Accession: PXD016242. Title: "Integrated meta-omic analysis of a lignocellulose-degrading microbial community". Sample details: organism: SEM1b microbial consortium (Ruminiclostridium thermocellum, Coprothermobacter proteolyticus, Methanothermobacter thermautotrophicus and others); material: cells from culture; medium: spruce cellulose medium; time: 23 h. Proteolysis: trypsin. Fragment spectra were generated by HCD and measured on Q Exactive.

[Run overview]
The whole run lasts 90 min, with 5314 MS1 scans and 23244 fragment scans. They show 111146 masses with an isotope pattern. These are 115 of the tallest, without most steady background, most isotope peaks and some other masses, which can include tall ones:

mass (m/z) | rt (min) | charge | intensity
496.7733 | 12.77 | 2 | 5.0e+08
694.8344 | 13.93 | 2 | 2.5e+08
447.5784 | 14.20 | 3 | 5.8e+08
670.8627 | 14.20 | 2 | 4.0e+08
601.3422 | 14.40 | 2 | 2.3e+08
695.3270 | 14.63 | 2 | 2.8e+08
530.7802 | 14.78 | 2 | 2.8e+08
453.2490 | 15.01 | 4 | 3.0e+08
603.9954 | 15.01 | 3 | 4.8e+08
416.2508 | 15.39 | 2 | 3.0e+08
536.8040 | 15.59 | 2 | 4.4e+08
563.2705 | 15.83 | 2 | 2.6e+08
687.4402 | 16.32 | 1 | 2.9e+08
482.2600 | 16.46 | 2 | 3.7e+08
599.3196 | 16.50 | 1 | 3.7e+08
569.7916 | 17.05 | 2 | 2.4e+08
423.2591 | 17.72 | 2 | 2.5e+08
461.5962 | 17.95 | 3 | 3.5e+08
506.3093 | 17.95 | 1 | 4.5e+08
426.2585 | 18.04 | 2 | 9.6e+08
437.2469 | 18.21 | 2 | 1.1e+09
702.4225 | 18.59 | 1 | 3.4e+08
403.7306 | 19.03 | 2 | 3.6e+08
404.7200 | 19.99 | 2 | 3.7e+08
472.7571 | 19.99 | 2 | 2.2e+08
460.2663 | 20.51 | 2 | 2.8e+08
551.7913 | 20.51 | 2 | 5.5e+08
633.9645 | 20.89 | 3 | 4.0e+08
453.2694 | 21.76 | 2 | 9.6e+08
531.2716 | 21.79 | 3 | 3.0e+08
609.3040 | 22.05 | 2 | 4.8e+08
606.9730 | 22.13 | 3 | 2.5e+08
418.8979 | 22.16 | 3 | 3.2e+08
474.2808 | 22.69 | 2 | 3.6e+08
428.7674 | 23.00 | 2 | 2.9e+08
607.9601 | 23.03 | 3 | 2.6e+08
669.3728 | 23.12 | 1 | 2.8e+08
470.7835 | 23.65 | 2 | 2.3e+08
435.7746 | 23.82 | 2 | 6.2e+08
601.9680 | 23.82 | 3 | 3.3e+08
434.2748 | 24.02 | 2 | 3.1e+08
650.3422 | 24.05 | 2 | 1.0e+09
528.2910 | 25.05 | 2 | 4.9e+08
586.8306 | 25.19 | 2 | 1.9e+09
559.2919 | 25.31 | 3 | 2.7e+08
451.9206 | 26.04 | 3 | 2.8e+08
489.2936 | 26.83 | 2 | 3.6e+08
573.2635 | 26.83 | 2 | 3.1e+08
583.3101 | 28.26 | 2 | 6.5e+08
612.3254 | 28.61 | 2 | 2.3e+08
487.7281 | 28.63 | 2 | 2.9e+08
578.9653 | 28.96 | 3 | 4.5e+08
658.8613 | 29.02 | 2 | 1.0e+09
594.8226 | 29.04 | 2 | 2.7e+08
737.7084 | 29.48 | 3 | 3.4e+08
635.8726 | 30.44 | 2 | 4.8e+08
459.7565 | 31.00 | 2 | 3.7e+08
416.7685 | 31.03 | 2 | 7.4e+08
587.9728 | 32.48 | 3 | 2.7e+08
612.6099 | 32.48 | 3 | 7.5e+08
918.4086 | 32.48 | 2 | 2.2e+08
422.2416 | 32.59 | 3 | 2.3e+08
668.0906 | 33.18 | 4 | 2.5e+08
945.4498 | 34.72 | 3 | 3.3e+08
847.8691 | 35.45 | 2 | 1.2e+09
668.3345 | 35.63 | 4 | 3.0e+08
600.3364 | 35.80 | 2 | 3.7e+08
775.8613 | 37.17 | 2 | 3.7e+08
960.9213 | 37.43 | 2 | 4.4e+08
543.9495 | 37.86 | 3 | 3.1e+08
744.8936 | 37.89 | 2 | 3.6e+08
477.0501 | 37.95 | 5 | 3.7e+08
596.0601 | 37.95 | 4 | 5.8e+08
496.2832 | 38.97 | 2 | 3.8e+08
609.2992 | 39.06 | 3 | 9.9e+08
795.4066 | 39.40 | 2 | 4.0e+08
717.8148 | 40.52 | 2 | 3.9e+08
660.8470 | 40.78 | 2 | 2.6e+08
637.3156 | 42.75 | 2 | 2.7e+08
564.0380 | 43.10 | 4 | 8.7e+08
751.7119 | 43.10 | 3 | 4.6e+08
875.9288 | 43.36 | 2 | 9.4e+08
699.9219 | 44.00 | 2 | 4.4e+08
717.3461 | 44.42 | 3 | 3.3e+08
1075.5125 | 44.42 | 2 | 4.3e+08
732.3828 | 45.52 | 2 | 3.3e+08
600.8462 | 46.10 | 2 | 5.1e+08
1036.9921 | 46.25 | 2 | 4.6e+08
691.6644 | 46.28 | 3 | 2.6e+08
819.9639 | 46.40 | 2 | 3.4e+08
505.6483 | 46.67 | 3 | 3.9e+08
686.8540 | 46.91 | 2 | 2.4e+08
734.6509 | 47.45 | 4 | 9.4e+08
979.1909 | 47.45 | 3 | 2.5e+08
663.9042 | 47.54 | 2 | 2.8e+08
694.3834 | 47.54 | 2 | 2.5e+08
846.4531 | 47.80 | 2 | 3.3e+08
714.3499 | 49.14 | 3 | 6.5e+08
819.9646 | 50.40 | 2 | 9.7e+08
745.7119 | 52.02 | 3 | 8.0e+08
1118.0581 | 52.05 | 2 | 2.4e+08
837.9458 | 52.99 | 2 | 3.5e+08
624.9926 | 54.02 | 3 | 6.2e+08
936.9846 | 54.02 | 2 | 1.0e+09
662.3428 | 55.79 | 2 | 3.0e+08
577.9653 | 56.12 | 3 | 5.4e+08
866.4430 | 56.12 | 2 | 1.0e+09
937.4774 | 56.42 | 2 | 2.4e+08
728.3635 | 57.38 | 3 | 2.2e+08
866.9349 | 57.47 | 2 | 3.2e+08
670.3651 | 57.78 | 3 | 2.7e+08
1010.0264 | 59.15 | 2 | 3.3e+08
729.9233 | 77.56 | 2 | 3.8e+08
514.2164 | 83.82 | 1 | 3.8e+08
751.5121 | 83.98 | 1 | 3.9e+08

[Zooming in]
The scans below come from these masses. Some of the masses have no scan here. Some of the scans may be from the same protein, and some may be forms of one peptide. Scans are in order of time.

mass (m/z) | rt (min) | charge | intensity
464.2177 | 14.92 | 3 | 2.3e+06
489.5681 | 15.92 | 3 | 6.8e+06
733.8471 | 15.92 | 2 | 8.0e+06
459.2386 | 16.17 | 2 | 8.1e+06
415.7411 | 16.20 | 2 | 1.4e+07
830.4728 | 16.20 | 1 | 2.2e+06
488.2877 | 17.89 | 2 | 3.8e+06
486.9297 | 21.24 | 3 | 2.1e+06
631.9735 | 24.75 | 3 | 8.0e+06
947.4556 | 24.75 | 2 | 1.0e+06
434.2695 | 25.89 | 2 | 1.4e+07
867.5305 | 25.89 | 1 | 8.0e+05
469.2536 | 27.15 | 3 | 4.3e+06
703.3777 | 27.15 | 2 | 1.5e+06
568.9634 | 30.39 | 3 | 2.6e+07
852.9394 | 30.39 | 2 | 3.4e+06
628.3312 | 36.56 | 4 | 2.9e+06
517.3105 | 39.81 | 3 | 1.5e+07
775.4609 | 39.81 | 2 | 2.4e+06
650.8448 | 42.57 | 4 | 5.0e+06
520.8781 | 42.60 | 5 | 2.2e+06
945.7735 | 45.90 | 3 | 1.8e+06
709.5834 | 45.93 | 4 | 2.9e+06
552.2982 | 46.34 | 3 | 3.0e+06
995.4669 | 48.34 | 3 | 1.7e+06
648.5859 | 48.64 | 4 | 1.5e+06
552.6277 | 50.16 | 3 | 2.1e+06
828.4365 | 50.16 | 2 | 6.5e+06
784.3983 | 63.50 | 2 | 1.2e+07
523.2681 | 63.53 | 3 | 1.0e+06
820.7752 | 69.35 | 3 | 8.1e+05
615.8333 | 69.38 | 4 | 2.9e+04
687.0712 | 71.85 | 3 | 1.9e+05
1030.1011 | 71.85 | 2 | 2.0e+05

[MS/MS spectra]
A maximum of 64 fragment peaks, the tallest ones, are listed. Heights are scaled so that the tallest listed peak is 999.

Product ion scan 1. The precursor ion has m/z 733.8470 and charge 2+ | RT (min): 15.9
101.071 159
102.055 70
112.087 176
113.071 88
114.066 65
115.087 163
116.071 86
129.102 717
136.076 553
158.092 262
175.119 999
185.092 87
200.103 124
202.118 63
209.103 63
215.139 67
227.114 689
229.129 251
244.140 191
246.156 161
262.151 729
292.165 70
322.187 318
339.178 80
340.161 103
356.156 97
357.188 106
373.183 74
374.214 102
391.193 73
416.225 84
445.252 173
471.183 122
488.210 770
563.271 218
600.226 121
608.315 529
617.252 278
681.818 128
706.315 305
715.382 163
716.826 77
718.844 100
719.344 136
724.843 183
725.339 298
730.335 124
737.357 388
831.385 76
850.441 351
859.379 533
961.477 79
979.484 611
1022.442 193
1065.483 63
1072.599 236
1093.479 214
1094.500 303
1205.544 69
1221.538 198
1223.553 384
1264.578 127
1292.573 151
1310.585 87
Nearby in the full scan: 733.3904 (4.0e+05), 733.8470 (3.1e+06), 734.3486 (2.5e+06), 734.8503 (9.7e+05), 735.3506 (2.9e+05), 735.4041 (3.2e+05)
Identified fragments: y1 +R (175.12); y2 +A (246.16); y3 +Q (374.21); y4 +A (445.25); y5 +Y (608.32); y6 +E (737.36); y7 +I (850.44); y8 +E (979.48); y10 +ED (1223.55); b2 +SR (244.14); b3 +E (373.18); b4 +D (488.21); b5 +E (617.25); b6 +I (730.34); b7 +E (859.38); b8 +Y (1022.44); b9 +A (1093.48); b10 +Q (1221.54); b11 +A (1292.57); y1-NH3 (158.09); y2-NH3 (229.13); y3-NH3 (357.19); y6-H2O (719.34); y8-H2O (961.48); y10-H2O (1205.54); y11-NH3++ (681.82); b2-NH3 (227.11); b3-NH3 (356.16); b4-NH3 (471.18); b5-NH3 (600.23); a7 (831.39); a9 (1065.48); a11 (1264.58); p-H2O++ (724.84); p-NH3++ (725.34); int(AQ) (200.10); immonium Q (101.07); immonium E (102.06); immonium R-NH3 (112.09); immonium Y (136.08)
Interpretation: SREDEIEYAQAR
ID confidence: confident, 99%
Source protein: Argininosuccinate synthase (argG, A3DBU1, Acetivibrio thermocellus)

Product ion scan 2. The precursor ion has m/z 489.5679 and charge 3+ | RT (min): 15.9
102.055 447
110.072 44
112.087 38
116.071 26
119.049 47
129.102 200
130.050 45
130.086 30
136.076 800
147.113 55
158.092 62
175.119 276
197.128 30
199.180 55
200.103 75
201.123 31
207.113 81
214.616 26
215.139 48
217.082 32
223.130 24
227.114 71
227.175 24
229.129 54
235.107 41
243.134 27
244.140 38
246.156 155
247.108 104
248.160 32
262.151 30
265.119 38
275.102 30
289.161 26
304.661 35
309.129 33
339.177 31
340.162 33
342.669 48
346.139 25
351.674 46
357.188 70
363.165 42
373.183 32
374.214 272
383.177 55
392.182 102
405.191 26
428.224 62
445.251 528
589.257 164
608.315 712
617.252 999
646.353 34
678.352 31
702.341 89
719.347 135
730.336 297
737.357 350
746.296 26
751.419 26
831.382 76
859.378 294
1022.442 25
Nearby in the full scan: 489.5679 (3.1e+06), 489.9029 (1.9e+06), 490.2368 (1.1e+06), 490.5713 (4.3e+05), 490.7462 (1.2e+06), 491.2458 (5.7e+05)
The same neutral mass as scan 1, at another charge and at about the same time. Recurring here: that scan's b7, b8, y1, y2, y3, y4, y5 and y6.
Identified fragments: y1 +R (175.12); y2 +A (246.16); y3 +Q (374.21); y4 +A (445.25); y4++ (223.13); y5 +Y (608.32); y5++ (304.66); y6 +E (737.36); b2 +SR (244.14); b3 +E (373.18); b5 +DE (617.25); b5++ (309.13); b6 +I (730.34); b7 +E (859.38); b8 +Y (1022.44); y1-NH3 (158.09); y2-NH3 (229.13); y3-NH3 (357.19); y4-NH3 (428.22); y4-NH3++ (214.62); y6-H2O (719.35); b2-NH3 (227.11); a5 (589.26); a6 (702.34); a7 (831.38); int(AQ) (200.10); int(YA-CO) (207.11); int(EI-CO) (215.14); int(YA) (235.11); int(EI) (243.13); int(YAQ) (363.17); immonium E (102.06); immonium R-NH3 (112.09); immonium Y (136.08)
Interpretation: SREDEIEYAQAR
ID confidence: confident, 99%
Source protein: Argininosuccinate synthase (argG, A3DBU1, Acetivibrio thermocellus)

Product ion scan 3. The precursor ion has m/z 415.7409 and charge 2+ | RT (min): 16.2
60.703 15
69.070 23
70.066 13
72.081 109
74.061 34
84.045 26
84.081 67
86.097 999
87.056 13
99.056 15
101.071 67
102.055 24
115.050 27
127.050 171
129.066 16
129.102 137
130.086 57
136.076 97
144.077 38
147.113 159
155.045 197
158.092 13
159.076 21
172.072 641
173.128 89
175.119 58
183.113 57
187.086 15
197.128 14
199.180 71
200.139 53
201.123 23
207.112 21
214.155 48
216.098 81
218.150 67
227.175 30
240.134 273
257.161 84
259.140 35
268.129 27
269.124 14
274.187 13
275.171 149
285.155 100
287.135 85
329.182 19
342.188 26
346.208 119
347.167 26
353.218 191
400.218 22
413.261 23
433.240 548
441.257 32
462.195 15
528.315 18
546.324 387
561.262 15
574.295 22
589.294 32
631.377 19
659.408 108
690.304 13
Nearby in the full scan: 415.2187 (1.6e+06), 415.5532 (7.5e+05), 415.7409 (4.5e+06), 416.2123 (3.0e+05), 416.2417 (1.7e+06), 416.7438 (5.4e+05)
Identified fragments: y1 +K (147.11); y2 +A (218.15); y3 +G (275.17); y4 +A (346.21); y5 +S (433.24); y6 +I (546.32); y7 +I (659.41); b2 +GN (172.07); b3 +I (285.16); y1-H2O (129.10); y1-NH3 (130.09); y2-H2O (200.14); y2-NH3 (201.12); y4-NH3 (329.18); y6-H2O (528.32); b2-NH3 (155.05); b3-NH3 (268.13); a2 (144.08); a3 (257.16); int(AG-CO) (101.07); int(AG) (129.07); int(SA) (159.08); int(II-CO) (199.18); int(SAG) (216.10); int(II) (227.18); int(SAGA) (287.14); immonium K-NH3 (84.08); immonium L/I (86.10); immonium N (87.06)
Interpretation: GNIISAGAK
ID confidence: confident, 99%
Source protein: Argininosuccinate synthase (argG, A3DBU1, Acetivibrio thermocellus)

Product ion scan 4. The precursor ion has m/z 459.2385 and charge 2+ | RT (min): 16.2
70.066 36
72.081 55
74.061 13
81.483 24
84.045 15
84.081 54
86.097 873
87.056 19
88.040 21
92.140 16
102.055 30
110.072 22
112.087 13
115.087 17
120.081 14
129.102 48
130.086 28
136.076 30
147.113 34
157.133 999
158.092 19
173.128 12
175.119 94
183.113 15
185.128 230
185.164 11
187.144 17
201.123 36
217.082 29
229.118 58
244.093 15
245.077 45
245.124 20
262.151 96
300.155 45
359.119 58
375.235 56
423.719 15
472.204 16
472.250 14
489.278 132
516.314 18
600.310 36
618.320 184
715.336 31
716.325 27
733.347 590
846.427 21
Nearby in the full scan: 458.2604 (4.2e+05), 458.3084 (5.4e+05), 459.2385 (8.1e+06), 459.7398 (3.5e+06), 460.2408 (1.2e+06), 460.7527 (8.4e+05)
Identified fragments: y1 +R (175.12); y3 +TV (375.24); y4 +N (489.28); y5 +E (618.32); y6 +D (733.35); b2 +LA (185.13); b3 +D (300.16); y1-NH3 (158.09); y4-NH3 (472.25); y5-H2O (600.31); y6-H2O (715.34); y6-NH3 (716.33); a2 (157.13); int(TV-CO) (173.13); int(TV-H2O) (183.11); int(TV) (201.12); int(DE-CO) (217.08); int(EN) (244.09); int(DE) (245.08); int(DEN) (359.12); immonium V (72.08); immonium T (74.06); immonium E-H2O (84.05); immonium L/I (86.10); immonium N (87.06); immonium D (88.04); immonium E (102.06); immonium R-NH3 (112.09)
Interpretation: LADENTVR
ID confidence: probable, 95%
Source protein: Signal transduction histidine kinase, LytS (Cst_c04940, L7VLX7, Thermoclostridium stercorarium)

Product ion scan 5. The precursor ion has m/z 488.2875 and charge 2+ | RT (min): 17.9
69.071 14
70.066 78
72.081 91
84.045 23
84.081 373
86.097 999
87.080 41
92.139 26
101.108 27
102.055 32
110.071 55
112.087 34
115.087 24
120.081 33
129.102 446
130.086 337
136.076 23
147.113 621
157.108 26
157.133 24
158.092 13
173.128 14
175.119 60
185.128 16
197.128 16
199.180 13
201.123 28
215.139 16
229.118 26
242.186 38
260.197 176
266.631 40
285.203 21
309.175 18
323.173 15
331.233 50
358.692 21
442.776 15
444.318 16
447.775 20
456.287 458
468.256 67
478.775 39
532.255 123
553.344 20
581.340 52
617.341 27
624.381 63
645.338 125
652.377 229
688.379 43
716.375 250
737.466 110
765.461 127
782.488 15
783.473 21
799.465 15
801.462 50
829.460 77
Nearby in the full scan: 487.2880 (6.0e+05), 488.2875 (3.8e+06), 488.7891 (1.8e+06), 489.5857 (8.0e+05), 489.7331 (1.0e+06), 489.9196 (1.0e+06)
Identified fragments: y1 +K (147.11); y2 +L (260.20); y3 +A (331.23); y4 +I (444.32); b4 (532.26); b4++ (266.63); b5 +I (645.34); b5++ (323.17); b6 +A (716.38); b6++ (358.69); b7 +L (829.46); y1-H2O (129.10); y1-NH3 (130.09); y2-H2O (242.19); b4-CH4SO (468.26); b5-CH4SO (581.34); b6-CH4SO (652.38); b7-CH4SO (765.46); a5 (617.34); a6 (688.38); a7 (801.46); p-CH4SO++ (456.29); int(IA-CO) (157.13); int(IA) (185.13); int(VE-CO) (201.12); int(VE) (229.12); immonium V (72.08); immonium E-H2O (84.05); immonium K-NH3 (84.08); immonium L/I (86.10); immonium K (101.11); immonium E (102.06); immonium R-NH3 (112.09)
Interpretation: RM(ox)VEIALK
ID confidence: confident, 99%
Source protein: Argininosuccinate synthase (argG, A3DBU1, Acetivibrio thermocellus)

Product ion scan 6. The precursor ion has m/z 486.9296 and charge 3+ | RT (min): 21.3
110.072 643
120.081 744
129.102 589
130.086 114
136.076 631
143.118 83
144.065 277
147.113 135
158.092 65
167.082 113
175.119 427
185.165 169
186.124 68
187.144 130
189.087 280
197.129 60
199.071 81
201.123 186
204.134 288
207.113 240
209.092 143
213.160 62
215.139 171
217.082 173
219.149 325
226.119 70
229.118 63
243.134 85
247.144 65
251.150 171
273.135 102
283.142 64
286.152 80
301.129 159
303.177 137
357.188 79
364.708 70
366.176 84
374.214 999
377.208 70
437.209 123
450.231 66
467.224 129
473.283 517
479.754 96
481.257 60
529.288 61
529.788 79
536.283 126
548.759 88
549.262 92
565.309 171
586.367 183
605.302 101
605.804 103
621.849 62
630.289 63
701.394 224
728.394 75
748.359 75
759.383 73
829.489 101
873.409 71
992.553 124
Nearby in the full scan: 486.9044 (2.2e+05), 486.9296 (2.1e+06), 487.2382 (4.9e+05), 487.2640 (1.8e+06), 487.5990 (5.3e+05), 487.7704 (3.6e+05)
Identified fragments: y1 +R (175.12); y2 +Q (303.18); y3 +A (374.21); y4 +V (473.28); y5 +L (586.37); y6 +D (701.39); y7 +K (829.49); y8 +Y (992.55); y9++ +H (565.31); y9+++ (377.21); y10++ +L (621.85); b2 +DT (217.08); b4 +LH (467.22); b5 +Y (630.29); b7 +KD (873.41); b7++ (437.21); y1-NH3 (158.09); y2-NH3 (286.15); y3-NH3 (357.19); b2-H2O (199.07); a2 (189.09); p-NH3+++ (481.26); int(LV-CO) (185.17); int(TL-CO) (187.14); int(TL-H2O) (197.13); int(DL-CO) (201.12); int(LV) (213.16); int(TL) (215.14); int(DL) (229.12); int(LH) (251.15); int(HY-CO) (273.14); int(HY) (301.13); immonium H (110.07); immonium Y (136.08)
Interpretation: DTLHYKDLVAQR
ID confidence: confident, 99%
Source protein: Argininosuccinate synthase (argG, A3DBU1, Acetivibrio thermocellus)

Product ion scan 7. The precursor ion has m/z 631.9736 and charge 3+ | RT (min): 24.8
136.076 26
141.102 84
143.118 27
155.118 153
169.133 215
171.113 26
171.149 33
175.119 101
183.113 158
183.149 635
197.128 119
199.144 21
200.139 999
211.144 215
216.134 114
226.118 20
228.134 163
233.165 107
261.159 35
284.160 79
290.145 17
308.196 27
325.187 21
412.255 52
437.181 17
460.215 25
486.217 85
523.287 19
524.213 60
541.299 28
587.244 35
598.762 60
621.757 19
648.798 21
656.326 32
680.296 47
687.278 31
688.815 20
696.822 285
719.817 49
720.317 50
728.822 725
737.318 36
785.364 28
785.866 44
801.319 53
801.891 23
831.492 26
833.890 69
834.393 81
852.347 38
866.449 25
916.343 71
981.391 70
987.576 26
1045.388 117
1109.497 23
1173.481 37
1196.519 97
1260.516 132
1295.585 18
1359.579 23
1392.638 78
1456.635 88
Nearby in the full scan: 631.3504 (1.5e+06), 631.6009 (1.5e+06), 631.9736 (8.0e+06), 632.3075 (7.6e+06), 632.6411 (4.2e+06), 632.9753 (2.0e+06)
Identified fragments: y1 +R (175.12); y2 +D (290.15); y3 +M(ox) (437.18); y4 +S (524.21); y5 +Y (687.28); y6 +N (801.32); y7 +D (916.34); y8 +E (1045.39); y9 +K (1173.48); y9++ (587.24); y10 +S (1260.52); y11 +V (1359.58); y11++ (680.30); y12 +P (1456.64); y12++ (728.82); y13++ +I (785.36); y14++ +P (833.89); b2 +NI (228.13); b3 +P (325.19); y4-CH4SO (460.22); y6-CH4SO (737.32); y7-CH4SO (852.35); y8-CH4SO (981.39); y10-CH4SO (1196.52); y10-H2O++ (621.76); y11-CH4SO (1295.59); y12-CH4SO (1392.64); y12-CH4SO++ (696.82); y12-H2O++ (719.82); y14-CH4SO++ (801.89); a2 (200.14); int(PV-CO) (169.13); int(IP-CO) (183.15); int(PV) (197.13); int(IP) (211.14); int(SK) (216.13); int(PVS) (284.16); int(PIP) (308.20); int(PVSK) (412.26); int(PVSKE) (541.30); int(PVSKED) (656.33); immonium Y (136.08); y12-H2O++ 13C (720.32); y13++ 13C (785.87); y14++ 13C (834.39)
Interpretation: NIPIPVSKEDNYSM(ox)DR
ID confidence: confident, 99%
Source protein: Argininosuccinate synthase (argG, A3DBU1, Acetivibrio thermocellus)

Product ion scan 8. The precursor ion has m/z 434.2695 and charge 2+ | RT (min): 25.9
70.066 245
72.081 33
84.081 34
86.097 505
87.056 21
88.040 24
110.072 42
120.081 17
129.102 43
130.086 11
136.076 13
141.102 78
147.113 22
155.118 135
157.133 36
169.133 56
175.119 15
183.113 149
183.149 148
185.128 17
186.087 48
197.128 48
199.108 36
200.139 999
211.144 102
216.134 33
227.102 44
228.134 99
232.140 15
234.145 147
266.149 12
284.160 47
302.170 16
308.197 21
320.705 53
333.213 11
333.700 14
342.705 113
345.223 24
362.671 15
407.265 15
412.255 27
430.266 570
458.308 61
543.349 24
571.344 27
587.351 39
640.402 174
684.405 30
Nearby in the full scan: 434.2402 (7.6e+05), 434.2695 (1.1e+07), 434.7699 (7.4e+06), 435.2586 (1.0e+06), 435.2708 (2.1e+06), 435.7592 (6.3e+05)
Relative to scan 7, the neutral mass is about 1026.37 Da lighter. Shared peaks include that scan's b2. Moved by the same mass, divided by the ion's charge: scan 7's y10 to 234.15 (y2 here), y11 to 333.21 (y3 here), y12 to 430.27 (y4 here), y14++ to 320.71 (y6++ here).
Identified fragments: y1 +K (147.11); y2 +S (234.15); y3 +V (333.21); y4 +P (430.27); y5 +I (543.35); y6 +P (640.40); y6++ (320.71); b2 +NI (228.13); y1-H2O (129.10); y1-NH3 (130.09); y2-H2O (216.13); y4-H2O (412.26); a1 (87.06); a2 (200.14); int(PV-CO) (169.13); int(IP-CO) (183.15); int(PV) (197.13); int(IP) (211.14); int(PVS-H2O) (266.15); int(PVS) (284.16); int(PIP) (308.20); int(PIPV) (407.27); immonium P (70.07); immonium V (72.08); immonium K-NH3 (84.08); immonium L/I (86.10)
Interpretation: NIPIPVSK
ID confidence: confident, 99%
Source protein: Argininosuccinate synthase (argG, A3DBU1, Acetivibrio thermocellus)

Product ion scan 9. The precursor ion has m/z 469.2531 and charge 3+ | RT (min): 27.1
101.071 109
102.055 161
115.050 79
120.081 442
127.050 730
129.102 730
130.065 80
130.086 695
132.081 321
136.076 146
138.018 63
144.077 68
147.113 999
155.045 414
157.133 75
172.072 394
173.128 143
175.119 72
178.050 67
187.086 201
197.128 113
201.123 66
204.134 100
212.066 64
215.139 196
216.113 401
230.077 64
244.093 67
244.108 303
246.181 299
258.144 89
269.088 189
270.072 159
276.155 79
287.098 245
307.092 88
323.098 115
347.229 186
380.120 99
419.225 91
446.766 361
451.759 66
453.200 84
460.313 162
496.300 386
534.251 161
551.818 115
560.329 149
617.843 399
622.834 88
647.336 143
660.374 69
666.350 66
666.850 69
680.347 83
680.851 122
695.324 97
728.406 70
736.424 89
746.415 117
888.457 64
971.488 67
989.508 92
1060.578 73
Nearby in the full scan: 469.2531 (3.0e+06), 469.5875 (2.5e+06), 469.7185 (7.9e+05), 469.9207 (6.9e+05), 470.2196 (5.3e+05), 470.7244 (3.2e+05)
Identified fragments: y1 +K (147.11); y2 +V (246.18); y3 +T (347.23); y4 +L (460.31); y6 +FE (736.42); y7++ +R (446.77); y8++ +V (496.30); y9++ +Q (560.33); y10++ +D (617.84); b2 +GN (172.07); b3 +D (287.10); y1-H2O (129.10); y1-NH3 (130.09); y9-NH3++ (551.82); y11-NH3++ (666.35); b2-NH3 (155.05); b3-H2O (269.09); b3-NH3 (270.07); a2 (144.08); int(TV-CO) (173.13); int(LT-H2O) (197.13); int(TV) (201.12); int(LT) (215.14); int(ND) (230.08); int(DQ) (244.09); immonium Q (101.07); immonium E (102.06); immonium F (120.08); y11-NH3++ 13C (666.85)
Interpretation: GNDQVRFELTVK
ID confidence: confident, 99%
Source protein: Argininosuccinate synthase (argG, A3DBU1, Acetivibrio thermocellus)

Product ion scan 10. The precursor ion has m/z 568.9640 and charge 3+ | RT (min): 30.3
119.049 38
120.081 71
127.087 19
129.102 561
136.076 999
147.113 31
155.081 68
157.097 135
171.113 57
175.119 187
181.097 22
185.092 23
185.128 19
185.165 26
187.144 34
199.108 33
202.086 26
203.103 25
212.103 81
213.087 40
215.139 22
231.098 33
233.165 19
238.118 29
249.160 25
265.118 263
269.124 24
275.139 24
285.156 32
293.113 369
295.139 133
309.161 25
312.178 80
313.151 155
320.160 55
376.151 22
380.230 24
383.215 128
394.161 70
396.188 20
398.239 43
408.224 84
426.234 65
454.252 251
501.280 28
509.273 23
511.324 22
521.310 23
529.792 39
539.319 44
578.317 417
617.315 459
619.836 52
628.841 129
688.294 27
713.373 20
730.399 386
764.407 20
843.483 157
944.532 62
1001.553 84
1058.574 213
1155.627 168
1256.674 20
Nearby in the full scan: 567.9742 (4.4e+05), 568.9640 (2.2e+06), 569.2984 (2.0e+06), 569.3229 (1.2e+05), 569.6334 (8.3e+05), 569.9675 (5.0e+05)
Identified fragments: y1 +R (175.12); y2 +H (312.18); y3 +A (383.22); y4 +A (454.25); y5 +Y (617.32); y5++ (309.16); y6 +L (730.40); y7 +I (843.48); y8 +T (944.53); y9 +G (1001.55); y9++ (501.28); y10 +G (1058.57); y10++ (529.79); y11 +P (1155.63); y11++ (578.32); y12 +T (1256.67); y12++ (628.84); b2 +GV (157.10); b3 +Y (320.16); y6-NH3 (713.37); y12-H2O++ (619.84); a2 (129.10); int(PG-CO) (127.09); int(PG) (155.08); int(TP-CO) (171.11); int(TP-H2O) (181.10); int(TI-CO) (187.14); int(TP) (199.11); int(ET-CO) (203.10); int(PGG) (212.10); int(ET-H2O) (213.09); int(TI) (215.14); int(ET) (231.10); int(YE-CO) (265.12); int(YE) (293.11); int(TPGG) (313.15); int(YET-H2O) (376.15); int(YET) (394.16); int(PGGTI) (426.23); int(PGGTIL) (539.32); immonium Y (136.08)
Interpretation: GVYETPGGTILYAAHR
ID confidence: confident, 99%
Source protein: Argininosuccinate synthase (argG, A3DBU1, Acetivibrio thermocellus)

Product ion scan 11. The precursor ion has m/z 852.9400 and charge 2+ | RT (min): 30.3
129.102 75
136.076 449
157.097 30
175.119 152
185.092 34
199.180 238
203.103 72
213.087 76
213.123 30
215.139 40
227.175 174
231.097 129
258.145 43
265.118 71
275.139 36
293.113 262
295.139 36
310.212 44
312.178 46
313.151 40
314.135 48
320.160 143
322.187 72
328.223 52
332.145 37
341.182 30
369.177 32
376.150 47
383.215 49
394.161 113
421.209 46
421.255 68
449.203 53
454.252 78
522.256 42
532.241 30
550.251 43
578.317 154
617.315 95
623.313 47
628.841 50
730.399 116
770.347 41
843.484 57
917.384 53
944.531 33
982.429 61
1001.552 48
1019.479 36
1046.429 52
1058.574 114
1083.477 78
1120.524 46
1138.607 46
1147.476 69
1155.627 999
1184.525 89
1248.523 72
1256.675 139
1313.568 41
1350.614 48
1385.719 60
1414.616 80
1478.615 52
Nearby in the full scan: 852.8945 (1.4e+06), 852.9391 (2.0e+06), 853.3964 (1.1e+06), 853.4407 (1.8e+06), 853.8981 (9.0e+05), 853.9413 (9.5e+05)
Same neutral mass as scan 10, at another charge and at about the same time. The peaks in common include that scan's y7, y8, y9, y10, y11, y11++, y12 and y12++.
Identified fragments: y1 +R (175.12); y2 +H (312.18); y3 +A (383.22); y4 +A (454.25); y5 +Y (617.32); y6 +L (730.40); y7 +I (843.48); y8 +T (944.53); y9 +G (1001.55); y10 +G (1058.57); y11 +P (1155.63); y11++ (578.32); y12 +T (1256.68); y12++ (628.84); y13 +E (1385.72); b2 +GV (157.10); b3 +Y (320.16); b4 +E (449.20); b5 +T (550.25); y11-NH3 (1138.61); b5-H2O (532.24); a2 (129.10); a4 (421.21); a5 (522.26); int(ET-CO) (203.10); int(ET-H2O) (213.09); int(TI) (215.14); int(ET) (231.10); int(YE-CO) (265.12); int(YE) (293.11); int(TPGG) (313.15); int(YET-H2O) (376.15); int(YET) (394.16); immonium Y (136.08)
Interpretation: GVYETPGGTILYAAHR
ID confidence: confident, 99%
Source protein: Argininosuccinate synthase (argG, A3DBU1, Acetivibrio thermocellus)
Apparently also in the isolation window: ILTETTEM(ox)M(ox)SDVFR, charge 2, m/z 852.90; its peaks: b2 (227.18); y2 (322.19); b3 (328.22); y3 (421.26); y5 (623.31); y6 (770.35); y7 (917.38); y8 (1046.43); y9 (1147.48); y10 (1248.52); y12 (1478.62)

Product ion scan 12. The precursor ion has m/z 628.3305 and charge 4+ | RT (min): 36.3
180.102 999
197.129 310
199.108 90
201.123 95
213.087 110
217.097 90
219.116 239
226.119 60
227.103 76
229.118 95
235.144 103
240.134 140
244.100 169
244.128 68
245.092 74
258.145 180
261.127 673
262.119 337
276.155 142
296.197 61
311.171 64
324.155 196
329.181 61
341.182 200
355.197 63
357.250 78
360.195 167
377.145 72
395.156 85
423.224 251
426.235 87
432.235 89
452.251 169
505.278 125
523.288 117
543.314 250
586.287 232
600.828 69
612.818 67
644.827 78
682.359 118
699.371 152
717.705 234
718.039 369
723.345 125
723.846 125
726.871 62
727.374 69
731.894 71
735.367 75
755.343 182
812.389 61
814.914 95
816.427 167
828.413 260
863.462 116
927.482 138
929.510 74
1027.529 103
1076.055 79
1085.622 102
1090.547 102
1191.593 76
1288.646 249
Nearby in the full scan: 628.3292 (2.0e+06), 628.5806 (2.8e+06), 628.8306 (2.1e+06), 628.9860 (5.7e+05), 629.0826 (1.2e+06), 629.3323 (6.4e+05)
Identified fragments: y2 +EK (276.16); y3 +F (423.22); y4 +Y (586.29); y5 +I (699.37); y6 +E (828.41); y7 +V (927.48); y8 +Y (1090.55); y9 +T (1191.59); y10 +P (1288.65); y10++ (644.83); y13++ +PDK (814.91); y17++ (1027.53); y18++ +P (1076.06); y18+++ (717.71); b2 +LM(ox) (261.13); b3 +V (360.20); y2-H2O (258.15); y5-H2O++ (341.18); b2-CH4SO (197.13); b3-CH4SO (296.20); int(EKA-H2O) (311.17); int(PPE) (324.16); int(EKA) (329.18); int(PEK) (355.20); int(PEKA) (426.24); int(PPEK) (452.25); int(PPEKA) (523.29); y18+++ 13C (718.04)
Interpretation: LM(ox)VPPEKAPDKPTYVEIYFEK
ID confidence: confident, 99%
Source protein: Argininosuccinate synthase (argG, A3DBU1, Acetivibrio thermocellus)

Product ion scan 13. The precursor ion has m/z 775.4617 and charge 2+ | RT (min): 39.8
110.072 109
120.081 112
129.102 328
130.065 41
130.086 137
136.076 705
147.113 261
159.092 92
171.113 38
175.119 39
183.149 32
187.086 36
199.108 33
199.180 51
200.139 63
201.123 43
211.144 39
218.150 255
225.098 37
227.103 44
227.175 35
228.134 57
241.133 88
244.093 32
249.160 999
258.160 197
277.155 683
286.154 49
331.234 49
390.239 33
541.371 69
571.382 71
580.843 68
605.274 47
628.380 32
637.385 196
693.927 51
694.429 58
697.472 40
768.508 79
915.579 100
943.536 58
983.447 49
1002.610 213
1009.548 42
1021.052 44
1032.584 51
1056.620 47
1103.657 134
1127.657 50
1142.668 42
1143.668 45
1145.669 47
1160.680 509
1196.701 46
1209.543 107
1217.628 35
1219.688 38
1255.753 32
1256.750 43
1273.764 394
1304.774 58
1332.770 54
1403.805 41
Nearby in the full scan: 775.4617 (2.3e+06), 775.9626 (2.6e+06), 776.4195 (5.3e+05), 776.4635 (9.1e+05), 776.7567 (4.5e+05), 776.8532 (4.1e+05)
Identified fragments: y1 +K (147.11); y2 +A (218.15); y3 +I (331.23); y5 +PL (541.37); y6 +R (697.47); y7 +A (768.51); y8 +F (915.58); y9 +S (1002.61); y10 +T (1103.66); y11 +G (1160.68); y11++ (580.84); y12 +L (1273.76); y12++ (637.39); y13++ +L (693.93); b2 +YL (277.16); b3 +L (390.24); b9 (1009.55); b11 +PL (1219.69); b12 +I (1332.77); b13 +A (1403.81); y1-H2O (129.10); y1-NH3 (130.09); y2-H2O (200.14); y2-NH3 (201.12); y11-H2O (1142.67); y12-H2O (1255.75); y12-H2O++ (628.38); a2 (249.16); a12 (1304.77); int(LG) (171.11); int(PL-CO) (183.15); int(LL-CO) (199.18); int(PL) (211.14); int(LL) (227.18); immonium F (120.08); immonium Y (136.08); y13++ 13C (694.43); y11-H2O 13C (1143.67); y12-H2O 13C (1256.75)
Interpretation: YLLGTSFARPLIAK
ID confidence: confident, 99%
Source protein: Argininosuccinate synthase (argG, A3DBU1, Acetivibrio thermocellus)

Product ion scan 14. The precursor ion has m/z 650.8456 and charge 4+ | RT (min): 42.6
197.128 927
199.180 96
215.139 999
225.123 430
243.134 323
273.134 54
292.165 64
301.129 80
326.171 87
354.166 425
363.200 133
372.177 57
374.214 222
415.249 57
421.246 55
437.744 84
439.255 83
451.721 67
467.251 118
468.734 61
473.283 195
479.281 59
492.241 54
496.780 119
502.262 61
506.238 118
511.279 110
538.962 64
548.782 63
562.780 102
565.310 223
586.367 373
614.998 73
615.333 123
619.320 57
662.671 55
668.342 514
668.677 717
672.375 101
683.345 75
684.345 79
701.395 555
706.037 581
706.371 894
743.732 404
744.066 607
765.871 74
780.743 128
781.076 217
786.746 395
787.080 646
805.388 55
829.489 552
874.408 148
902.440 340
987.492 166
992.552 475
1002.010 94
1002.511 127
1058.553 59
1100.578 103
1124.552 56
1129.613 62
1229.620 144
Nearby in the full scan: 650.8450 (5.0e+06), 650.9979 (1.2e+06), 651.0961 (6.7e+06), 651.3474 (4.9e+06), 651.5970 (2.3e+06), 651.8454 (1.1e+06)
Relative to scan 6, the neutral mass is about 1141.59 Da heavier. The peaks in common include that scan's y3, y4, y5, y6, y7, y8 and y9++.
Identified fragments: y3 +AQR (374.21); y4 +V (473.28); y5 +L (586.37); y6 +D (701.40); y7 +K (829.49); y7++ (415.25); y8 +Y (992.55); y8++ (496.78); y9 +H (1129.61); y9++ (565.31); y11++ +TL (672.38); y13+++ +RD (538.96); y15+++ +LD (615.00); y16++ +C(cam) (1002.01); y16+++ (668.34); y17++ +L (1058.55); y17+++ (706.04); y18+++ +L (743.73); y19+++ +E (786.75); b2 +EL (243.13); b3 +E (372.18); b2-H2O (225.12); b3-H2O (354.17); b4-H2O (467.25); a2 (215.14); int(HY-CO) (273.13); int(YK) (292.17); int(HY) (301.13); y15+++ 13C (615.33); y16+++ 13C (668.68); y17+++ 13C (706.37); y18+++ 13C (744.07); y19+++ 13C (787.08); y16++ 13C (1002.51)
Interpretation: ELELLC(cam)LDRDTLHYKDLVAQR
ID confidence: confident, 99%
Source protein: Argininosuccinate synthase (argG, A3DBU1, Acetivibrio thermocellus)

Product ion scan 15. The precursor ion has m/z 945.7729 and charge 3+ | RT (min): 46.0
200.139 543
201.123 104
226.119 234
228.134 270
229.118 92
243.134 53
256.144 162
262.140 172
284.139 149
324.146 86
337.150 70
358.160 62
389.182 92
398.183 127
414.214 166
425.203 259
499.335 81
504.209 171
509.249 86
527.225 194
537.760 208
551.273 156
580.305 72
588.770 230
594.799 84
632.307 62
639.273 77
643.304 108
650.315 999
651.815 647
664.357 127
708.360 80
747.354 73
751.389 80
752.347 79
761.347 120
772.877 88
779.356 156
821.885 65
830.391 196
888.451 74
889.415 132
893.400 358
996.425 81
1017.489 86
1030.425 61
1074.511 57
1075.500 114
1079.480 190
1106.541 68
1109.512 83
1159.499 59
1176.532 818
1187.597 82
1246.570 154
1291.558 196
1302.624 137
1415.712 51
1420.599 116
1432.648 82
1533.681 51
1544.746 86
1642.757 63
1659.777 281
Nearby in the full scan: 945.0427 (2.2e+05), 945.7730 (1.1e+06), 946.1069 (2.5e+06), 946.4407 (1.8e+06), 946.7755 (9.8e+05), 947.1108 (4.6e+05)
Identified fragments: y2 +DK (262.14); y3 +Y (425.20); y5 +PQ (650.32); y6 +E (779.36); y7 +N (893.40); y8 +W (1079.48); y9 +P (1176.53); y9++ (588.77); y10 +D (1291.56); y11 +E (1420.60); y12 +L (1533.68); b2 +NL (228.13); b3 +W (414.21); b4 +H (551.27); b5 +L (664.36); b6 +S (751.39); b7 +H (888.45); b8 +E (1017.49); b8++ (509.25); b9 +G (1074.51); b9++ (537.76); b10 +L (1187.60); b11 +D (1302.62); b11++ (651.82); b12 +L (1415.71); b12++ (708.36); b13 +E (1544.75); b13++ (772.88); b14 +D (1659.78); b14++ (830.39); y5-H2O (632.31); y6-H2O (761.35); y9-NH3 (1159.50); b11-NH3++ (643.30); b14-NH3 (1642.76); b14-NH3++ (821.89); a2 (200.14); int(LS) (201.12); int(PQ) (226.12); int(LD) (229.12); int(LE) (243.13); int(PW-CO) (256.14); int(PW) (284.14); int(WH) (324.15); int(DLE) (358.16); int(PQY) (389.18); int(PWN) (398.18); int(PQYD) (504.21); int(PWNE) (527.23)
Interpretation: NLWHLSHEGLDLEDPWNEPQYDK
ID confidence: confident, 99%
Source protein: Argininosuccinate synthase (argG, A3DBU1, Acetivibrio thermocellus)

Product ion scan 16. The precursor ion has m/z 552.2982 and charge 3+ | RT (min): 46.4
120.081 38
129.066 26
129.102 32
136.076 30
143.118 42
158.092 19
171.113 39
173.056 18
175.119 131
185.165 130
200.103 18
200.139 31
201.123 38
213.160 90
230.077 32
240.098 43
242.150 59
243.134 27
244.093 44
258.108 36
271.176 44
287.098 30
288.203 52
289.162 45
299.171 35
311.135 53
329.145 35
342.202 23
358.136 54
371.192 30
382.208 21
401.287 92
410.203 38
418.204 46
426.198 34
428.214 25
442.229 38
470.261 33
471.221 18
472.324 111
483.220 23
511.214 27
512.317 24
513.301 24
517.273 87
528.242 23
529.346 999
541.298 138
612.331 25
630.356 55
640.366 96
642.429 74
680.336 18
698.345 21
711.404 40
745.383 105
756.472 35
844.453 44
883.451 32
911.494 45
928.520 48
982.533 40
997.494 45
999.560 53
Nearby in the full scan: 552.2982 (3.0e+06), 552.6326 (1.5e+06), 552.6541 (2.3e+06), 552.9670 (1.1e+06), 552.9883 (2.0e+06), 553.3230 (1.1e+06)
Identified fragments: y1 +R (175.12); y2 +N (289.16); y3 +E (418.20); y4 +V (517.27); y5 +I (630.36); y6 +D (745.38); y7 +V (844.45); b2 +IG (171.11); b5 +GEN (471.22); b6 +G (528.24); b8 +IG (698.35); y1-NH3 (158.09); b6-NH3 (511.21); b8-H2O (680.34); a2 (143.12); a3 (200.14); int(GGE) (244.09); int(IVE) (342.20); int(GGEN) (358.14)
Interpretation: IGGENGIGIVDIVENR
ID confidence: likely, 80%
Could also be: IGGENGIGIVDLVENR - unlikely, 20%
Source protein: Argininosuccinate synthase (argG, A3DBU1, Acetivibrio thermocellus)

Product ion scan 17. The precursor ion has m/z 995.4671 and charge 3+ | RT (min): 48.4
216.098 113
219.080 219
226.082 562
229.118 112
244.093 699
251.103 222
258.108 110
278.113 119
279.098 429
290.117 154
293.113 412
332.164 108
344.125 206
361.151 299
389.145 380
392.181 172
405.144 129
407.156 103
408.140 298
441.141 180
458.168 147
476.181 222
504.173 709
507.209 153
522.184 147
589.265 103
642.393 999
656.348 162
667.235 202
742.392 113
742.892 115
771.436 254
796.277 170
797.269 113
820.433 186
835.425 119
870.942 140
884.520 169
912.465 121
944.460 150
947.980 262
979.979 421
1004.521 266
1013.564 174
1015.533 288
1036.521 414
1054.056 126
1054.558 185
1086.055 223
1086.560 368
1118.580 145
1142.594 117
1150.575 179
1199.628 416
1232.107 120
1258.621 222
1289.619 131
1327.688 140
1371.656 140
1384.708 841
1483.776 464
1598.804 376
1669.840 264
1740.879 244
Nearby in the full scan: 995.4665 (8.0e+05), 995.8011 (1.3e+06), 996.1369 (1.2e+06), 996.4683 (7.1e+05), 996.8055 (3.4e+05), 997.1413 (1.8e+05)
Identified fragments: y5 (642.39); y6 +E (771.44); y7 +L (884.52); y8 +E (1013.56); y10 +GE (1199.63); y11 +Q (1327.69); y12 +G (1384.71); y13 +V (1483.78); y13++ (742.39); y14 +D (1598.80); y15 +A (1669.84); y15++ (835.43); y16 +A (1740.88); y16++ (870.94); y17++ +M(ox) (944.46); y18++ +A (979.98); y19++ +I (1036.52); y20++ +V (1086.06); y21++ +E (1150.58); y22++ +Y (1232.11); y23++ +D (1289.62); b2 +EN (244.09); b3 +Y (407.16); b4 +D (522.18); y17-CH4SO++ (912.47); y18-CH4SO++ (947.98); y19-CH4SO++ (1004.52); y20-CH4SO++ (1054.06); y21-CH4SO++ (1118.58); b2-H2O (226.08); b3-H2O (389.15); b4-H2O (504.17); b5-H2O (667.24); b6-H2O (796.28); b6-NH3 (797.27); a2 (216.10); int(AM(ox)) (219.08); int(EV) (229.12); int(YD-CO) (251.10); int(AAD) (258.11); int(NY) (278.11); int(YD) (279.10); int(AM(ox)A) (290.12); int(YE) (293.11); int(IAM(ox)) (332.16); int(AM(ox)AA) (361.15); int(YEV) (392.18); int(M(ox)AAD) (405.14); int(DYE) (408.14); int(DYEV) (507.21); y13++ 13C (742.89); y20-CH4SO++ 13C (1054.56); y20++ 13C (1086.56)
Interpretation: ENYDYEVIAM(ox)AADVGQGEELEPLREK
ID confidence: confident, 99%
Source protein: Argininosuccinate synthase (argG, A3DBU1, Acetivibrio thermocellus)

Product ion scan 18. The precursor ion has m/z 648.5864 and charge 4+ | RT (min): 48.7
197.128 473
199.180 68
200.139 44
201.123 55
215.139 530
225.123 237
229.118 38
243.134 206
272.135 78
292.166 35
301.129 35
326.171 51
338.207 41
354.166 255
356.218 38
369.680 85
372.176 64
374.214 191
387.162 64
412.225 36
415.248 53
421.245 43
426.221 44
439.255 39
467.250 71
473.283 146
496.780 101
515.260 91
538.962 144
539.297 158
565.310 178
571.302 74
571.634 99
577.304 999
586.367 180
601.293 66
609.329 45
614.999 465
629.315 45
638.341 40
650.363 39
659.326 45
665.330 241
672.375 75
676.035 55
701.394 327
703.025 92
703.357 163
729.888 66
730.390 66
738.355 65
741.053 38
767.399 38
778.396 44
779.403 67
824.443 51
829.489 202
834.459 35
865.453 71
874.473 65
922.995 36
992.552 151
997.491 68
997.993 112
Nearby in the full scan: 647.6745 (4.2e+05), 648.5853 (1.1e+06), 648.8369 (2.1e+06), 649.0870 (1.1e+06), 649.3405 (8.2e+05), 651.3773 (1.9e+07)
Against scan 14, this peptide measures about 9.04 Da lighter. Shared peaks include that scan's y7, y7++, y8, y8++, y9++, y11++, y13+++ and y15+++. Shifted by that mass, divided by the ion's charge: that scan's y16++ to 997.49, y16+++ to 665.33, y17+++ to 703.03.
Identified fragments: y3 +AQR (374.21); y4 +V (473.28); y5 +L (586.37); y6 +D (701.39); y7 +K (829.49); y7++ (415.25); y8 +Y (992.55); y8++ (496.78); y9++ +H (565.31); y11++ +TL (672.38); y12++ +D (729.89); y13+++ +R (538.96); y14++ +D (865.45); y14+++ (577.30); y15+++ +L (615.00); y16++ +C(triox) (997.49); y16+++ (665.33); y17+++ +L (703.03); b2 +EL (243.13); b3 +E (372.18); b2-H2O (225.12); b3-H2O (354.17); b4-H2O (467.25); a2 (215.14); int(LD-CO) (201.12); int(LD) (229.12); int(DR) (272.14); int(YK) (292.17); int(HY) (301.13); int(LEL-H2O) (338.21); int(LEL) (356.22); int(DRD) (387.16); int(TLHY) (515.26); y13+++ 13C (539.30); y17+++ 13C (703.36); y12++ 13C (730.39); y16++ 13C (997.99)
Interpretation: ELELLC(triox)LDRDTLHYKDLVAQR
ID confidence: probable, 85%
Source protein: Argininosuccinate synthase (argG, A3DBU1, Acetivibrio thermocellus)

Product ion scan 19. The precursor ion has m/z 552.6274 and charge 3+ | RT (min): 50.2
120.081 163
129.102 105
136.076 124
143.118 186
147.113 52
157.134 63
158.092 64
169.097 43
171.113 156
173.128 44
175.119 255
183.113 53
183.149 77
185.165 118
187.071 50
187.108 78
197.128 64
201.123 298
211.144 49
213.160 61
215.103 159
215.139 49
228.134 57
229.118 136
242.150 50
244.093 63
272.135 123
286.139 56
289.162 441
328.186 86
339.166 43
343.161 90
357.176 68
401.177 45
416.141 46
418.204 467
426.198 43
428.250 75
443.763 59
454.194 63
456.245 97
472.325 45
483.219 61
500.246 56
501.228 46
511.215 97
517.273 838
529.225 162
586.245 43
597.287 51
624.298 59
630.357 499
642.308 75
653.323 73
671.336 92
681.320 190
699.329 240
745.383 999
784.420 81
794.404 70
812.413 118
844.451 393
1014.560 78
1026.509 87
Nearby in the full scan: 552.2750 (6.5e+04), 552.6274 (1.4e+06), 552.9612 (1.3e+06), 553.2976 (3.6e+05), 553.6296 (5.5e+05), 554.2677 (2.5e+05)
Identified fragments: y1 +R (175.12); y2 +N (289.16); y3 +E (418.20); y4 +V (517.27); y5 +I (630.36); y6 +D (745.38); y7 +V (844.45); y9 +GI (1014.56); b2 +IG (171.11); b3 +G (228.13); b4 +E (357.18); b6 +N(deam)G (529.23); b7 +I (642.31); b8 +G (699.33); b9 +I (812.41); b11 +VD (1026.51); y1-NH3 (158.09); y2-NH3 (272.14); y3-NH3 (401.18); y4-NH3 (500.25); b4-H2O (339.17); b5-H2O (454.19); b6-H2O (511.22); b7-H2O (624.30); b8-H2O (681.32); b9-H2O (794.40); a2 (143.12); a6 (501.23); a8 (671.34); a9 (784.42); int(IV-CO) (185.17); int(GE) (187.07); int(VD-CO) (187.11); int(DI-CO) (201.12); int(IV) (213.16); int(VD) (215.10); int(DI) (229.12); int(EN) (244.09); int(N(deam)GI) (286.14); int(IVD) (328.19); int(VEN) (343.16); int(IVEN) (456.25)
Interpretation: IGGEN(deam)GIGIVDIVENR
ID confidence: probable, 85%
Could also be: IGGEN(deam)GIGIVDLVENR - unlikely, 10%
Source protein: Argininosuccinate synthase (argG, A3DBU1, Acetivibrio thermocellus)

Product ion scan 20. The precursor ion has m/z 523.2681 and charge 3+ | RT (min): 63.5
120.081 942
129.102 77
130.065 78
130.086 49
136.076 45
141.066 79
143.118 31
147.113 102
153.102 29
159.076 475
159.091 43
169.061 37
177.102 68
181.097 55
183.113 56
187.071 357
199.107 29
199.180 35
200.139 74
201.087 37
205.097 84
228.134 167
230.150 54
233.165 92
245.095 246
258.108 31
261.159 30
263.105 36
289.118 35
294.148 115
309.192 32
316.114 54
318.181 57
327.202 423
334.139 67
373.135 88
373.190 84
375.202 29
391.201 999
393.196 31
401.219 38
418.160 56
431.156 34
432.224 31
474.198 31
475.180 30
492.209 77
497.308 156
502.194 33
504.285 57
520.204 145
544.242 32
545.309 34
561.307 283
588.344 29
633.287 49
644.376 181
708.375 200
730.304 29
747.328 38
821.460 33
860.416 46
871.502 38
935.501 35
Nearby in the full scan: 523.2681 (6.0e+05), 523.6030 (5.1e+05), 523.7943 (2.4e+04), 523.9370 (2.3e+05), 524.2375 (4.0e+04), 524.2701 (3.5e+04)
Identified fragments: y1 +K (147.11); y2 +M(ox) (294.15); y3 +P (391.20); y4 +L (504.29); y5 +G (561.31); y6 +F (708.38); y7 +L (821.46); y8 +N (935.50); b2 +DA (187.07); b3 +E (316.11); b4 +G (373.14); b5 +F (520.20); b6 +I (633.29); b7 +N (747.33); b8 +L (860.42); y1-H2O (129.10); y1-NH3 (130.09); y2-CH4SO (230.15); y3-CH4SO (327.20); y3-H2O (373.19); y5-CH4SO (497.31); y6-CH4SO (644.38); y8-CH4SO (871.50); b2-H2O (169.06); b5-H2O (502.19); b7-NH3 (730.30); a2 (159.08); a5 (492.21); int(GF-CO) (177.10); int(IN-CO) (200.14); int(AE) (201.09); int(GF) (205.10); int(IN) (228.13); int(FI-CO) (233.17); int(PM(ox)) (245.10); int(AEG) (258.11); int(FI) (261.16); int(GFI) (318.18); int(EGF) (334.14); int(FIN) (375.20); int(GFIN) (432.22); immonium F (120.08)
Interpretation: DAEGFINLFGLPM(ox)K
ID confidence: confident, 99%
Source protein: Argininosuccinate synthase (argG, A3DBU1, Acetivibrio thermocellus)

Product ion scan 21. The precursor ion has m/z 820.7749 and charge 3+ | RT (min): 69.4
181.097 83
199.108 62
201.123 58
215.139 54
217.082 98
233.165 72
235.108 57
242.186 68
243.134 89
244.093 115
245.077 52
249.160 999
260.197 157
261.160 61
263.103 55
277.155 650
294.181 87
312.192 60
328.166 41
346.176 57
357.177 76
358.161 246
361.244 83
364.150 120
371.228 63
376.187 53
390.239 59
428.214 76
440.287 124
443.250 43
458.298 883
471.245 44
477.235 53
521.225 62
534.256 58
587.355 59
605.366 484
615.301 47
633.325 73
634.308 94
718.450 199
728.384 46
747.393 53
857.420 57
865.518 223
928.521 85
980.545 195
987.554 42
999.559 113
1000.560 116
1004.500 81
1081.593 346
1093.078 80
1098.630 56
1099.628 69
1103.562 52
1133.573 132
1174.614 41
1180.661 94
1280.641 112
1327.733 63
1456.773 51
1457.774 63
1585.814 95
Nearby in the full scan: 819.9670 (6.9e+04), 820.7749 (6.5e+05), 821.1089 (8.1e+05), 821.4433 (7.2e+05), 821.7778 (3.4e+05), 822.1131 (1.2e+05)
Identified fragments: y2 +LK (260.20); y3 +T (361.24); y4 +P (458.30); y5 +F (605.37); y6 +I (718.45); y7 +F (865.52); y8 +D (980.55); y9 +T (1081.59); y10 +V (1180.66); y11 +F (1327.73); y12 +E (1456.77); y13 +E (1585.81); b2 +IY (277.16); b3 +I (390.24); b5 +ED (634.31); b6 +L (747.39); b9 +KEE (1133.57); b10 +F (1280.64); y2-H2O (242.19); y4-H2O (440.29); y5-H2O (587.36); y5-H2O++ (294.18); a2 (249.16); int(PT-H2O) (181.10); int(PT) (199.11); int(VT) (201.12); int(TL) (215.14); int(TD) (217.08); int(FI-CO) (233.17); int(DF-CO) (235.11); int(IE) (243.13); int(ED) (245.08); int(FI) (261.16); int(DF) (263.10); int(PTL) (312.19); int(FPT-H2O) (328.17); int(FPT) (346.18); int(IED) (358.16); int(TDF) (364.15); int(LKE) (371.23); int(EFV) (376.19); int(IEDL) (471.25); int(EFVT) (477.24); int(YIED) (521.23); int(KEEF) (534.26); y12 13C (1457.77)
Interpretation: IYIEDLKEEFVTDFIFPTLK
ID confidence: confident, 99%
Source protein: Argininosuccinate synthase (argG, A3DBU1, Acetivibrio thermocellus)

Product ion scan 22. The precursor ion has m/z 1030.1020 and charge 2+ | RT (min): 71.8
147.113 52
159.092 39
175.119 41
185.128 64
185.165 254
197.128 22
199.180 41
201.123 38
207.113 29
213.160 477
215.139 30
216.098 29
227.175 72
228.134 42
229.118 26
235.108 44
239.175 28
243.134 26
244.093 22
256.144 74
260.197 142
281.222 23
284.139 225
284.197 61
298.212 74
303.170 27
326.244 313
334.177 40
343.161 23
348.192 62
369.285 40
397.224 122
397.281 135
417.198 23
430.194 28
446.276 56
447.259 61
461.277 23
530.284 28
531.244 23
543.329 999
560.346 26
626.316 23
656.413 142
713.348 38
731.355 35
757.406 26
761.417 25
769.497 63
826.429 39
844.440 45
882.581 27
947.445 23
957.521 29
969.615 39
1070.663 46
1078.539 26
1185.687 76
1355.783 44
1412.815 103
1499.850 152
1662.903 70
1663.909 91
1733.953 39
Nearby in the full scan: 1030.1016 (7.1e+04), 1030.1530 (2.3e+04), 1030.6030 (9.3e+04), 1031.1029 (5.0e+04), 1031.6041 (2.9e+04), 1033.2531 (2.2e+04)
Identified fragments: y1 +K (147.11); y2 +L (260.20); y3 +W (446.28); y4 +P (543.33); y5 +I (656.41); y6 +I (769.50); y7 +I (882.58); y8 +S (969.62); y9 +T (1070.66); y10 +D (1185.69); y12 +GL (1355.78); y13 +G (1412.82); y14 +S (1499.85); y15 +Y (1662.90); y16 +A (1733.95); b2 +VI (213.16); b3 +L (326.24); b4 +A (397.28); b5 +Y (560.35); b8 +SGG (761.42); a2 (185.17); a4 (369.29); int(LA) (185.13); int(IL-CO) (199.18); int(SI) (201.12); int(AY-CO) (207.11); int(IL) (227.18); int(GGL) (228.13); int(LD) (229.12); int(AY) (235.11); int(PW-CO) (256.14); int(PW) (284.14); int(ILA) (298.21); int(GGLD) (343.16); int(LAY) (348.19); int(IPW) (397.22); int(LDTS) (417.20); int(ILAY) (461.28); immonium W (159.09); y15 13C (1663.91)
Interpretation: VILAYSGGLDTSIIIPWLK
ID confidence: confident, 99%
Source protein: Argininosuccinate synthase (argG, A3DBU1, Acetivibrio thermocellus)

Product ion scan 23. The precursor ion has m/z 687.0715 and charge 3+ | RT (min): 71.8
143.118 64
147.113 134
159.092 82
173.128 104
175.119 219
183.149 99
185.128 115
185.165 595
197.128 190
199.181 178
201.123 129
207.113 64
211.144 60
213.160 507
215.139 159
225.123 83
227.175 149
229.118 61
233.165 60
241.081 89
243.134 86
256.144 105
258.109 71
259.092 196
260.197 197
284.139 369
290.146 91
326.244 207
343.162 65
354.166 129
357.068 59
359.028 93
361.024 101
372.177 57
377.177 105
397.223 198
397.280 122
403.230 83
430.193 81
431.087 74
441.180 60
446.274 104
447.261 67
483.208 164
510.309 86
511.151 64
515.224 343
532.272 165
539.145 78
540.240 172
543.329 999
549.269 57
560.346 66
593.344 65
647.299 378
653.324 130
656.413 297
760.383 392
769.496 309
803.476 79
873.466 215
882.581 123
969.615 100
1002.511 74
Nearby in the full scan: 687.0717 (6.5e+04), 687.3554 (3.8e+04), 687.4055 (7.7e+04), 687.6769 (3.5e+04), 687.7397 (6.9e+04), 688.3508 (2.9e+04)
The same neutral mass as scan 22, at another charge and at about the same time. The peaks in common include scan 22's y1, y2, y3, y4, y5, y6, y7 and y8.
Identified fragments: y1 +K (147.11); y2 +L (260.20); y3 +W (446.27); y4 +P (543.33); y5 +I (656.41); y6 +I (769.50); y7 +I (882.58); y8 +S (969.62); y10++ +DT (593.34); b2 +VI (213.16); b3 +L (326.24); b4 +A (397.28); b5 +Y (560.35); a2 (185.17); int(GGLD) (343.16); int(IPW) (397.22); int(IIPW) (510.31); immonium W (159.09)
Interpretation: VILAYSGGLDTSIIIPWLK
ID confidence: confident, 99%
Source protein: Argininosuccinate synthase (argG, A3DBU1, Acetivibrio thermocellus)

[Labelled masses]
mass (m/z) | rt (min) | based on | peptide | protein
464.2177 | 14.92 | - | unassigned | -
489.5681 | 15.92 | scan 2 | SREDEIEYAQAR | argG
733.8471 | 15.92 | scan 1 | SREDEIEYAQAR | argG
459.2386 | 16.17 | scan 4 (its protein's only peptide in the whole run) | LADENTVR | Signal transduction histidine kinase, LytS (L7VLX7) (rests on one peptide)
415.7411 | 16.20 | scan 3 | GNIISAGAK | argG
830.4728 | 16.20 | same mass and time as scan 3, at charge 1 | GNIISAGAK | argG
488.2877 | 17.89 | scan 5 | RM(ox)VEIALK | argG
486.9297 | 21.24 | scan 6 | DTLHYKDLVAQR | argG
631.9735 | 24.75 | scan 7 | NIPIPVSKEDNYSM(ox)DR | argG
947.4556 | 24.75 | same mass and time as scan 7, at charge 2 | NIPIPVSKEDNYSM(ox)DR | argG
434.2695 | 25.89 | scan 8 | NIPIPVSK | argG
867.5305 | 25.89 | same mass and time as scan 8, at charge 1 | NIPIPVSK | argG
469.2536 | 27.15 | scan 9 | GNDQVRFELTVK | argG
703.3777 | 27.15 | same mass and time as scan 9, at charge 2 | GNDQVRFELTVK | argG
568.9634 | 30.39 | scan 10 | GVYETPGGTILYAAHR | argG
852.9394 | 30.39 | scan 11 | GVYETPGGTILYAAHR | argG
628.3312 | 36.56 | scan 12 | LM(ox)VPPEKAPDKPTYVEIYFEK | argG
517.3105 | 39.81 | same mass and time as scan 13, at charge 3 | YLLGTSFARPLIAK | argG
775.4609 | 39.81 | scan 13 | YLLGTSFARPLIAK | argG
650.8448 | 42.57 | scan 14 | ELELLC(cam)LDRDTLHYKDLVAQR | argG
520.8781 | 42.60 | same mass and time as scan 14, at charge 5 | ELELLC(cam)LDRDTLHYKDLVAQR | argG
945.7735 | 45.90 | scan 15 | NLWHLSHEGLDLEDPWNEPQYDK | argG
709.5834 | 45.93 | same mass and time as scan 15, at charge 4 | NLWHLSHEGLDLEDPWNEPQYDK | argG
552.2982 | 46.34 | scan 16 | IGGENGIGIVDIVENR (I or L uncertain) | argG
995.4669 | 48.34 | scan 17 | ENYDYEVIAM(ox)AADVGQGEELEPLREK | argG
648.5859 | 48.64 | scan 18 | ELELLC(triox)LDRDTLHYKDLVAQR | argG
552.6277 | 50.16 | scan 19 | IGGEN(deam)GIGIVDIVENR | argG
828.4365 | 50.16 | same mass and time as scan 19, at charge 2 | IGGEN(deam)GIGIVDIVENR | argG
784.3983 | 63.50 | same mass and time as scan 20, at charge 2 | DAEGFINLFGLPM(ox)K | argG
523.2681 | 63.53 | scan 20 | DAEGFINLFGLPM(ox)K | argG
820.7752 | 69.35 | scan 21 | IYIEDLKEEFVTDFIFPTLK | argG
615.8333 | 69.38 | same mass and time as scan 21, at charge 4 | IYIEDLKEEFVTDFIFPTLK | argG
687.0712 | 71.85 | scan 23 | VILAYSGGLDTSIIIPWLK | argG
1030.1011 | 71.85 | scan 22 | VILAYSGGLDTSIIIPWLK | argG

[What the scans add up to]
- Scans 1, 2, 3, 5, 6, 7, 8, 9, 10, 11, 12, 13, 14, 15, 16, 17, 18, 19, 20, 21, 22 and 23: 17 peptides of Argininosuccinate synthase (argG, A3DBU1, Acetivibrio thermocellus). These scans cover residues 7-51, 60-79, 88-109, 123-134, 153-203, 207-227, 250-265, 273-309, 349-357 and 380-393 of its 405 residues.